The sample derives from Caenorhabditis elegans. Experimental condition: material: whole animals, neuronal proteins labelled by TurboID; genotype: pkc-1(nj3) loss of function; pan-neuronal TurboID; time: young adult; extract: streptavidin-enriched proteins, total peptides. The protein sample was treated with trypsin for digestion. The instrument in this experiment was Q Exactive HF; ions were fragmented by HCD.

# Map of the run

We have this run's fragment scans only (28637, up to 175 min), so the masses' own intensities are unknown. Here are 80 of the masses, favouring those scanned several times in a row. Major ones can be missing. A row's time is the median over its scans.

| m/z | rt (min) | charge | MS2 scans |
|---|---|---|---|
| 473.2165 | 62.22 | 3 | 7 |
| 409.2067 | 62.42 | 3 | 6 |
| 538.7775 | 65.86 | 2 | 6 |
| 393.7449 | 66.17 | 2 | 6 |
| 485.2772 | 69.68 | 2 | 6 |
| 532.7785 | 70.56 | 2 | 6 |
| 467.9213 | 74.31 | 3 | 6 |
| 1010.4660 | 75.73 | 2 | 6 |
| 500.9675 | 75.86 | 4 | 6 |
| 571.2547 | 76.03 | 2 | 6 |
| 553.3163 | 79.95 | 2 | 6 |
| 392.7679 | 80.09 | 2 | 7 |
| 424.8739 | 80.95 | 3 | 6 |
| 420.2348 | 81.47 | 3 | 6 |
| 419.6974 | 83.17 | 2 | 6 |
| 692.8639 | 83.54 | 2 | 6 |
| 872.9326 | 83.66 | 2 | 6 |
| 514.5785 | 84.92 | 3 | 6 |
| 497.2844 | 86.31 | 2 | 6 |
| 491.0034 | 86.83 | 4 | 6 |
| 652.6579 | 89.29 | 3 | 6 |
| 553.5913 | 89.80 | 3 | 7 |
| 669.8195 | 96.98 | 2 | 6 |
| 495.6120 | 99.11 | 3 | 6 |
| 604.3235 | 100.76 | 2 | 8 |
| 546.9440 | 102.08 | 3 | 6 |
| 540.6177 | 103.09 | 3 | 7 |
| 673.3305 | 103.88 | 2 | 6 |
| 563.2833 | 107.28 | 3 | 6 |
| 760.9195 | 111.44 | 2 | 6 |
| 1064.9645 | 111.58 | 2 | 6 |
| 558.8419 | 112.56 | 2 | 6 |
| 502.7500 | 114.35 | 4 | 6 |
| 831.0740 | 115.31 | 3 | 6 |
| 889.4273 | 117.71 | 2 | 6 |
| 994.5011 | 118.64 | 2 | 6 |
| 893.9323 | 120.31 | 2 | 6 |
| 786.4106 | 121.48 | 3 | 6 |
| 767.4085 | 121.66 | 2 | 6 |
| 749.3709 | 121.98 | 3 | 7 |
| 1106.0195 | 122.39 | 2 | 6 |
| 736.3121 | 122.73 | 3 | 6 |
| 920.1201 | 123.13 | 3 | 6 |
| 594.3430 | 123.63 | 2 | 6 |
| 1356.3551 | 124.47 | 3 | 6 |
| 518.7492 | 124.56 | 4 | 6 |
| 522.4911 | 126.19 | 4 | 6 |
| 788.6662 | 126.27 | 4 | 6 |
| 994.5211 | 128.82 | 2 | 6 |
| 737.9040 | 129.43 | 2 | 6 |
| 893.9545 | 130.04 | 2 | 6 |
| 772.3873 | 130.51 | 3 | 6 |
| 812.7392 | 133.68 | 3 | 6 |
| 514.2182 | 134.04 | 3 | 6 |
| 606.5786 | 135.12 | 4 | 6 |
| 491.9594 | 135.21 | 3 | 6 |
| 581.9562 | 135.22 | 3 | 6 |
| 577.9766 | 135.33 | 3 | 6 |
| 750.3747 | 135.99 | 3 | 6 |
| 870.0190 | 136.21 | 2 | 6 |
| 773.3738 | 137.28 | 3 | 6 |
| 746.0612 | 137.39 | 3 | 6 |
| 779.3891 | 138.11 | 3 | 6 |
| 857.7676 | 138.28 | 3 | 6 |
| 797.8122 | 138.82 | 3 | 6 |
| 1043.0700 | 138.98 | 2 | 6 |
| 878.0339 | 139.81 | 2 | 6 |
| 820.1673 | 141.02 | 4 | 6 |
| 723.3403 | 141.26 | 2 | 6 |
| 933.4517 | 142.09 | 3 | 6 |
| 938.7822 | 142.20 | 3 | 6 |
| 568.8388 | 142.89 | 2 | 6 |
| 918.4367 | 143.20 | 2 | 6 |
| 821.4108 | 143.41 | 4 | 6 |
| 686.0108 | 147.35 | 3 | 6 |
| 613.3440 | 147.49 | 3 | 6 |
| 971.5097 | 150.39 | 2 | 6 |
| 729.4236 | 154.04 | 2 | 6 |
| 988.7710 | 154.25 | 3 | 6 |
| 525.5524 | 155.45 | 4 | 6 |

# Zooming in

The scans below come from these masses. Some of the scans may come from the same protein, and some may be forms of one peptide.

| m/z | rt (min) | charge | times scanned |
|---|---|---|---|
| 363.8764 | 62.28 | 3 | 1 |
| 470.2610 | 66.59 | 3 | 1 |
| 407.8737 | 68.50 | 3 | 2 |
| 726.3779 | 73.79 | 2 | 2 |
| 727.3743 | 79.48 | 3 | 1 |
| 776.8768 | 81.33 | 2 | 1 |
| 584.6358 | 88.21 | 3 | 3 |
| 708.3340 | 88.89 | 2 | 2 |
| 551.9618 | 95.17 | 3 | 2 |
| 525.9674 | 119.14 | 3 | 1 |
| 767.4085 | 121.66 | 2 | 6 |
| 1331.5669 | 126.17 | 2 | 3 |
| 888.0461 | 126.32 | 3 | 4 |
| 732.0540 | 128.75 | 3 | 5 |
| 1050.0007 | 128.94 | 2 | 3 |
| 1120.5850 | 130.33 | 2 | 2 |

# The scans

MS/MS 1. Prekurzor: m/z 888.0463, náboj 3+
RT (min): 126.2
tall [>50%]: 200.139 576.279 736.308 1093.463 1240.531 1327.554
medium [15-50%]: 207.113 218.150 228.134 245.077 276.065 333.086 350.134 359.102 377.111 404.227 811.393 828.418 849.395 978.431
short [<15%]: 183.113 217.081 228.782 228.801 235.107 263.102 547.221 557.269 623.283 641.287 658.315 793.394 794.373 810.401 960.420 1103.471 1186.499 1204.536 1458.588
Assigned peaks: 218.15 y2 +AK, 404.23 y3 +W, 576.28 y5 +GD, 736.31 y6 +C[Carbamidomethyl], 849.40 y7 +I, 978.43 y8 +E, 1093.46 y9 +D, 1240.53 y10 +F, 1327.55 y11 +S, 1458.59 y12 +M, 228.13 b2 +NL, 557.27 b5 +SNQ, 658.32 b6 +T, 828.42 b8 +GI, 1103.47 b10 +C[Carbamidomethyl]D, 1204.54 b11 +T, 960.42 y8-H2O, 641.29 b6-NH3, 810.40 b8-H2O, 811.39 b8-NH3, 1186.50 b11-H2O, 200.14 a2, 207.11 internal SF-CO, 217.08 internal DT, 235.11 internal SF, 245.08 internal DE, 263.10 internal FD, 276.07 internal C[Carbamidomethyl]D, 333.09 internal C[Carbamidomethyl]GD, 350.13 internal SFD, 359.10 internal C[Carbamidomethyl]DT-H2O, 377.11 internal C[Carbamidomethyl]DT
Peptide matches: {"NLSNQTGIC[Carbamidomethyl]DTMSFDEIC[Carbamidomethyl]GDWAK": "near certain"}

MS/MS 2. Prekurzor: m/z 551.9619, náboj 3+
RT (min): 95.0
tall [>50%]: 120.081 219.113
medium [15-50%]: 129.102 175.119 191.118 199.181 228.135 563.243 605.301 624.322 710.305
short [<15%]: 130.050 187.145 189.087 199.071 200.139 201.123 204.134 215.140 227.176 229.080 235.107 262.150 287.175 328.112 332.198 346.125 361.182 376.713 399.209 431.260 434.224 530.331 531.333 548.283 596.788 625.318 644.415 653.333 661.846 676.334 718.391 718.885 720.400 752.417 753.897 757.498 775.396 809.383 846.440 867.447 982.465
Assigned peaks: 175.12 y1 +R, 262.15 y2 +S, 399.21 y3 +H, 624.32 y5 +PQ, 752.42 y6 +K, 376.71 y6^2, 867.45 y7 +D, 434.22 y7^2, 982.47 y8 +D, 548.28 y9^2 +L, 605.30 y10^2 +N, 661.85 y11^2 +L, 718.39 y12^2 +L, 753.90 y13^2 +A, 219.11 b2 +FA, 332.20 b3 +L, 596.79 y10-NH3^2, 653.33 y11-NH3^2, 191.12 a2, 199.18 internal LL-CO, 200.14 internal LN-CO, 227.18 internal LL, 228.14 internal LN, 120.08 F immonium
Peptide matches: {"FALLNLDDKPQHSR": "near certain"}

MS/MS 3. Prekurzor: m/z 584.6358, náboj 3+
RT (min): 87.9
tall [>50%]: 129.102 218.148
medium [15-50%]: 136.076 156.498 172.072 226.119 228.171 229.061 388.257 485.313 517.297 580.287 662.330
Assigned peaks: 218.15 y2 +AK, 388.26 y4 +GI, 517.30 y5 +E, 172.07 b2 +NG, 580.29 b6, 129.10 y1-H2O, 662.33 b7-NH3
Peptide matches: {"NGVTHAVVDNDLEGIAK": "very likely"}

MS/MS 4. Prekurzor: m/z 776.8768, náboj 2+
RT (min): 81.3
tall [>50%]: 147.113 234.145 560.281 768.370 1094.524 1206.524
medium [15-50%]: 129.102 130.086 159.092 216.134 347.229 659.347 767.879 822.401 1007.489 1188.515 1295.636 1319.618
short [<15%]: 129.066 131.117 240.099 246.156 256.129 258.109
Assigned peaks: 147.11 y1 +K, 234.15 y2 +S, 347.23 y3 +L, 768.37 y6 +YEE, 1295.64 y10, 258.11 b2 +EQ, 1206.52 b9, 1319.62 b10 +L, 129.10 y1-H2O, 130.09 y1-NH3, 216.13 y2-H2O, 240.10 b2-H2O, 1188.52 b9-H2O, 767.88 parent-H2O^2
Peptide matches: {"EQLEERYEELSK": "very likely"}

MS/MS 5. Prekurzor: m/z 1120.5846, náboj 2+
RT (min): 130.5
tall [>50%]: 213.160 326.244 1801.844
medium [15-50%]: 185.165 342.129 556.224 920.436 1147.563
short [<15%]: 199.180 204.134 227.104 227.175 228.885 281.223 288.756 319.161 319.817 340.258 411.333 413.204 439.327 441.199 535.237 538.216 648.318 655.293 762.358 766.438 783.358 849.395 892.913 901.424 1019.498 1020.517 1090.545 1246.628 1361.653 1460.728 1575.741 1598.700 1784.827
Assigned peaks: 204.13 y2 +GK, 319.16 y3 +D, 535.24 y5 +SE, 648.32 y6 +L, 762.36 y7 +N, 849.40 y8 +S, 920.44 y9 +A, 1019.50 y10 +V, 1090.55 y11 +A, 1147.56 y12 +G, 1246.63 y13 +V, 1361.65 y14 +D, 1460.73 y15 +V, 1575.74 y16 +D, 1801.84 y18 +PE, 901.42 y18^2, 213.16 b2 +VI, 326.24 b3 +L, 439.33 b4 +L, 1784.83 y18-NH3, 892.91 y18-NH3^2, 185.17 a2, 411.33 a4, 199.18 internal IL-CO, 227.10 internal PE, 227.18 internal IL, 340.26 internal ILL, 342.13 internal PED, 441.20 internal PEDV, 556.22 internal PEDVD, 655.29 internal PEDVDV
Peptide matches: {"VILLPEDVDVGAVASNLSEDGK": "near certain"}

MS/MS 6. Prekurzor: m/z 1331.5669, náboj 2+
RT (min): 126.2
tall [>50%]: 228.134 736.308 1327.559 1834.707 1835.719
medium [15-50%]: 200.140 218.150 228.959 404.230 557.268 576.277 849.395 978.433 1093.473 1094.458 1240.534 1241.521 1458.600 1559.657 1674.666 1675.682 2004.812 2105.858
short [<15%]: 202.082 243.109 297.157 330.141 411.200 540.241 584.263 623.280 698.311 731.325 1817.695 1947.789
Same neutral mass as scan 1, in a different charge state and at about the same time. The peaks in common include scan 1's y3, y5, y6, y7, y8, y10, y11 and y12.
Assigned peaks: 218.15 y2 +AK, 404.23 y3 +W, 576.28 y5 +GD, 736.31 y6 +C[Carbamidomethyl], 849.40 y7 +I, 978.43 y8 +E, 1240.53 y10 +FD, 1327.56 y11 +S, 1458.60 y12 +M, 1559.66 y13 +T, 1674.67 y14 +D, 1834.71 y15 +C[Carbamidomethyl], 1947.79 y16 +I, 2004.81 y17 +G, 2105.86 y18 +T, 228.13 b2 +NL, 557.27 b5 +SNQ, 1817.70 y15-NH3, 297.16 b3-H2O, 411.20 b4-H2O, 540.24 b5-NH3, 698.31 b7-NH3, 200.14 a2, 202.08 internal SN, 243.11 internal NQ, 330.14 internal SNQ, 1675.68 y14 13C, 1835.72 y15 13C
Peptide matches: {"NLSNQTGIC[Carbamidomethyl]DTMSFDEIC[Carbamidomethyl]GDWAK": "near certain"}

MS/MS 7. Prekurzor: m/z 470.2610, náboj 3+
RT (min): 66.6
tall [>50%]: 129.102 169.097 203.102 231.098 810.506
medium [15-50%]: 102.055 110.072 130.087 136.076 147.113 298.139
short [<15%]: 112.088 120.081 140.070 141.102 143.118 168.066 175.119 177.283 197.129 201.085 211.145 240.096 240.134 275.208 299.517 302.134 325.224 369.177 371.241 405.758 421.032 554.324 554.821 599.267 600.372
Assigned peaks: 147.11 y1 +K, 275.21 y2 +K, 600.37 y5 +EPV, 810.51 y7 +PL, 405.76 y7^2, 554.32 y10^2 +PAE, 231.10 b2 +TE, 302.13 b3 +A, 599.27 b6 +PAE, 129.10 y1-H2O, 130.09 y1-NH3, 203.10 a2, 240.13 internal APA, 298.14 internal EAP, 325.22 internal PVK, 369.18 internal EAPA, 102.06 E immonium
Peptide matches: {"TEAPAEPLEPVKK": "near certain"}

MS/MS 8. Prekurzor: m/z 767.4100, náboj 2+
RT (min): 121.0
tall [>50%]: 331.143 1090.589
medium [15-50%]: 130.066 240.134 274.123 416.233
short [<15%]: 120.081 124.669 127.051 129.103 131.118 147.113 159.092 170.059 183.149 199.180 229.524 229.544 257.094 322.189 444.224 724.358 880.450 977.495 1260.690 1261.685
Assigned peaks: 322.19 y2 +FR, 724.36 y6, 880.45 y8 +GV, 1090.59 y10 +PI, 1260.69 y12 +GI, 274.12 b2 +LC[Carbamidomethyl], 331.14 b3 +G, 444.22 b4 +I, 416.23 a4, 120.08 F immonium, 1261.69 y12 13C
Peptide matches: {"LC[Carbamidomethyl]GIPIGVVSSEFR": "very likely"}

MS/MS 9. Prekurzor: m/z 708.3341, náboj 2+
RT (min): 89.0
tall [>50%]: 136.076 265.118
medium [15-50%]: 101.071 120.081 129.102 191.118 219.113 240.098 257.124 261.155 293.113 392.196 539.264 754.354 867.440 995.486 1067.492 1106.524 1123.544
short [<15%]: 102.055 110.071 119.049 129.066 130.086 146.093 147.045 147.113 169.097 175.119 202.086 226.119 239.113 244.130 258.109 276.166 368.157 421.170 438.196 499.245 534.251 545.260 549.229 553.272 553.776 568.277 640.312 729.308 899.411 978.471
Assigned peaks: 147.11 y1 +K, 261.16 y2 +N, 392.20 y3 +M, 539.26 y4 +F, 640.31 y5 +T, 754.35 y6 +N, 867.44 y7 +L, 995.49 y8 +Q, 1123.54 y9 +Q, 293.11 b2 +YE, 421.17 b3 +Q, 549.23 b4 +Q, 129.10 y1-H2O, 130.09 y1-NH3, 244.13 y2-NH3, 978.47 y8-NH3, 1106.52 y9-NH3, 553.27 y9-H2O^2, 265.12 a2, 240.10 internal EQ-H2O, 257.12 internal QQ, 258.11 internal EQ, 101.07 Q immonium, 102.06 E immonium, 120.08 F immonium, 136.08 Y immonium
Peptide matches: {"YEQQLNTFMNK": "near certain"}

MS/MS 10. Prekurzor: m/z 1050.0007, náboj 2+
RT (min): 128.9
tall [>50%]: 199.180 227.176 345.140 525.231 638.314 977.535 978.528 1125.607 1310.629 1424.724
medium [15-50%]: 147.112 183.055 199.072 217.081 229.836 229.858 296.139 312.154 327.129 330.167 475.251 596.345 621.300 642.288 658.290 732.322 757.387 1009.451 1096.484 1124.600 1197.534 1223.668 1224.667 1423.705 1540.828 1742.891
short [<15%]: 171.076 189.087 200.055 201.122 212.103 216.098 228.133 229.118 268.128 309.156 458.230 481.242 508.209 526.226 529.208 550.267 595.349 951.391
Assigned peaks: nothing assigned
Peptide matches: not identified

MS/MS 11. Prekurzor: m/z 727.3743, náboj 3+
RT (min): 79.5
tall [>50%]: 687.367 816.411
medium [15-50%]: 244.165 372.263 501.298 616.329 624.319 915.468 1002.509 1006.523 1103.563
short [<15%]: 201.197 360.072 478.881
Assigned peaks: 244.17 y2 +PK, 372.26 y3 +K, 501.30 y4 +E, 616.33 y5 +D, 687.37 y6 +A, 816.41 y7 +E, 915.47 y8 +V, 1002.51 y9 +S, 1103.56 y10 +T, 1006.52 b9, 624.32 b12-H2O^2
Peptide matches: {"KLSVYNATEATSVEADEKPK": "near certain"}

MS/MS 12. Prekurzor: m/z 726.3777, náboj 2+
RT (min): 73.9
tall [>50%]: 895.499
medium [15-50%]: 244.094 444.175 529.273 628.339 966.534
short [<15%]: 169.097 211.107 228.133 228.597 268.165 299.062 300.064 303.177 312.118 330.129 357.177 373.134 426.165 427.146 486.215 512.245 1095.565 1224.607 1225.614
Assigned peaks: 303.18 y2 +QR, 529.27 y4 +PE, 628.34 y5 +V, 895.50 y8 +PAV, 966.53 y9 +A, 1095.57 y10 +E, 1224.61 y11 +E, 228.13 b2 +IN, 357.18 b3 +E, 486.22 b4 +E, 512.25 y4-NH3, 211.11 b2-NH3, 169.10 internal AP, 244.09 internal NE, 268.17 internal PAV, 312.12 internal EEA-H2O, 330.13 internal EEA, 373.13 internal NEE, 444.18 internal NEEA, 1225.61 y11 13C
Peptide matches: {"INEEAPAVVPEQR": "near certain"}

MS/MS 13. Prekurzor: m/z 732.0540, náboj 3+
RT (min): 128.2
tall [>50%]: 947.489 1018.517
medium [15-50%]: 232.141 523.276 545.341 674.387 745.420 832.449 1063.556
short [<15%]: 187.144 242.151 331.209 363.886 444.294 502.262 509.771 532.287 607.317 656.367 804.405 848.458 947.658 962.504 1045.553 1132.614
Assigned peaks: 232.14 y2 +GR, 331.21 y3 +V, 444.29 y4 +L, 545.34 y5 +T, 674.39 y6 +E, 745.42 y7 +A, 832.45 y8 +S, 947.49 y9 +D, 1018.52 y10 +A, 509.77 y10^2, 242.15 b2 +IQ, 607.32 b5 +DLH, 848.46 b8 +AGL, 962.50 b9 +N, 1063.56 b10 +T, 532.29 b10^2, 656.37 y6-H2O, 1045.55 b10-H2O, 523.28 b10-H2O^2
Peptide matches: {"IQDLHAGLNTIADSAETLVGR": "near certain"}

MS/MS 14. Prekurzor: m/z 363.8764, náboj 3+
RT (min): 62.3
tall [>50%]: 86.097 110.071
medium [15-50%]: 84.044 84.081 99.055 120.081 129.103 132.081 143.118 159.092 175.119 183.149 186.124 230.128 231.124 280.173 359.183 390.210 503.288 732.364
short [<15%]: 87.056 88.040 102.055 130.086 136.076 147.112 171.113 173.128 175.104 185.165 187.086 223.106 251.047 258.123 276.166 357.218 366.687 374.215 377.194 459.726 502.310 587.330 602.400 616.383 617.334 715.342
Assigned peaks: 175.12 y1 +R, 276.17 y2 +T, 390.21 y3 +N, 503.29 y4 +I, 616.38 y5 +L, 357.22 y6^2 +P, 377.19 b3 +[Gln->pyro-Glu]-QKH, 587.33 b5 +PL, 223.11 b2-NH3, 359.18 b3-H2O, 84.04 a1, 84.08 K-NH3 immonium, 86.10 L/I immonium, 87.06 N immonium, 110.07 H immonium
Peptide matches: {"[Gln->pyro-Glu]-QKHPLINTR": "near certain"}

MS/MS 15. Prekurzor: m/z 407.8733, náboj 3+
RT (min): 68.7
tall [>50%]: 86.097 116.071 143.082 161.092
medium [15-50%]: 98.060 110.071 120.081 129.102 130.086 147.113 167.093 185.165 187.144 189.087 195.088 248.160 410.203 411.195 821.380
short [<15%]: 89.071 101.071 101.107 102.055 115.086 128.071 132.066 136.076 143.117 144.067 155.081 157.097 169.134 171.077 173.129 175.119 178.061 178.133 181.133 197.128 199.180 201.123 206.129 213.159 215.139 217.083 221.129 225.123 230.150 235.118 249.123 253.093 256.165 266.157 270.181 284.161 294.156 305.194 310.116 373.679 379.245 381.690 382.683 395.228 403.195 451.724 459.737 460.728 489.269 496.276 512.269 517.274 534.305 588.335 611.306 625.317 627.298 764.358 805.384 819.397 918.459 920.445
Assigned peaks: nothing assigned
Peptide matches: unassigned

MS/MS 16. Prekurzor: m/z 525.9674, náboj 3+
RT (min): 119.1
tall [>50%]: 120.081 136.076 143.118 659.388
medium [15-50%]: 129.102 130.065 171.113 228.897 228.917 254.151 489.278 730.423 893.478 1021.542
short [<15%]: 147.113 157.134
Assigned peaks: 489.28 y4, 659.39 y6 +GL, 730.42 y7 +A, 893.48 y8 +Y, 1021.54 y9 +Q, 171.11 b2 +AV, 143.12 a2, 136.08 Y immonium
Peptide matches: {"AVLSAIQYAGLNSLR": "very likely"}

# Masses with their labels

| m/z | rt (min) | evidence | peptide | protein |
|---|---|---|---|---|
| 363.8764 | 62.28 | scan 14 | [Gln->pyro-Glu]-QKHPLINTR | alh-13 |
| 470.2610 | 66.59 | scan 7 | TEAPAEPLEPVKK | hsp-110 |
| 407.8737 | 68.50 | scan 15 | not assigned | - |
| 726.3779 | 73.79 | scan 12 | INEEAPAVVPEQR | kcc-2 |
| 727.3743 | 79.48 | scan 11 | KLSVYNATEATSVEADEKPK | kcc-2 |
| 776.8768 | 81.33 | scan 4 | EQLEERYEELSK | pod-2 |
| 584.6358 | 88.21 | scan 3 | NGVTHAVVDNDLEGIAK | pod-2 |
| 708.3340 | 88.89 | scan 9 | YEQQLNTFMNK | pod-2 |
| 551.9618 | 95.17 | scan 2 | FALLNLDDKPQHSR | kcc-2 |
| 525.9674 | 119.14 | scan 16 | AVLSAIQYAGLNSLR | hsp-110 |
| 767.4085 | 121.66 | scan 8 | LC[Carbamidomethyl]GIPIGVVSSEFR | pod-2 |
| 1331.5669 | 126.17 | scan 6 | NLSNQTGIC[Carbamidomethyl]DTMSFDEIC[Carbamidomethyl]GDWAK | pod-2 |
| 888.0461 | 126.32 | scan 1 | NLSNQTGIC[Carbamidomethyl]DTMSFDEIC[Carbamidomethyl]GDWAK | pod-2 |
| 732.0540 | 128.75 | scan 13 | IQDLHAGLNTIADSAETLVGR | alh-13 |
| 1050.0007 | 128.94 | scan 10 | not assigned | - |
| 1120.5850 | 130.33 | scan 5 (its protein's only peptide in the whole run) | VILLPEDVDVGAVASNLSEDGK | hsp-16.1 (or a close relative) (rests on one peptide) |

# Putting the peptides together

- Scans 1, 3, 4, 6, 8 and 9: 5 peptides of Acetyl-CoA carboxylase (pod-2, H2L0M0). These scans cover residues 1744-1760, 1811-1833, 1842-1855, 2021-2032 and 2149-2159 of its 2165 residues.
- Scans 2, 11 and 12: 3 peptides of K+/Cl-Cotransporter (kcc-2, H2KZC3). These scans cover residues 128-147, 704-717 and 990-1002 of its 1129 residues.
- Scans 7 and 16: 2 peptides of Heat shock protein 110 (hsp-110, Q05036). These scans cover residues 157-171 and 521-533 of its 776 residues.
- Scans 13 and 14: 2 peptides of Probable delta-1-pyrroline-5-carboxylate synthase (alh-13, P54889). These scans cover residues 67-75 and 427-447 of its 802 residues.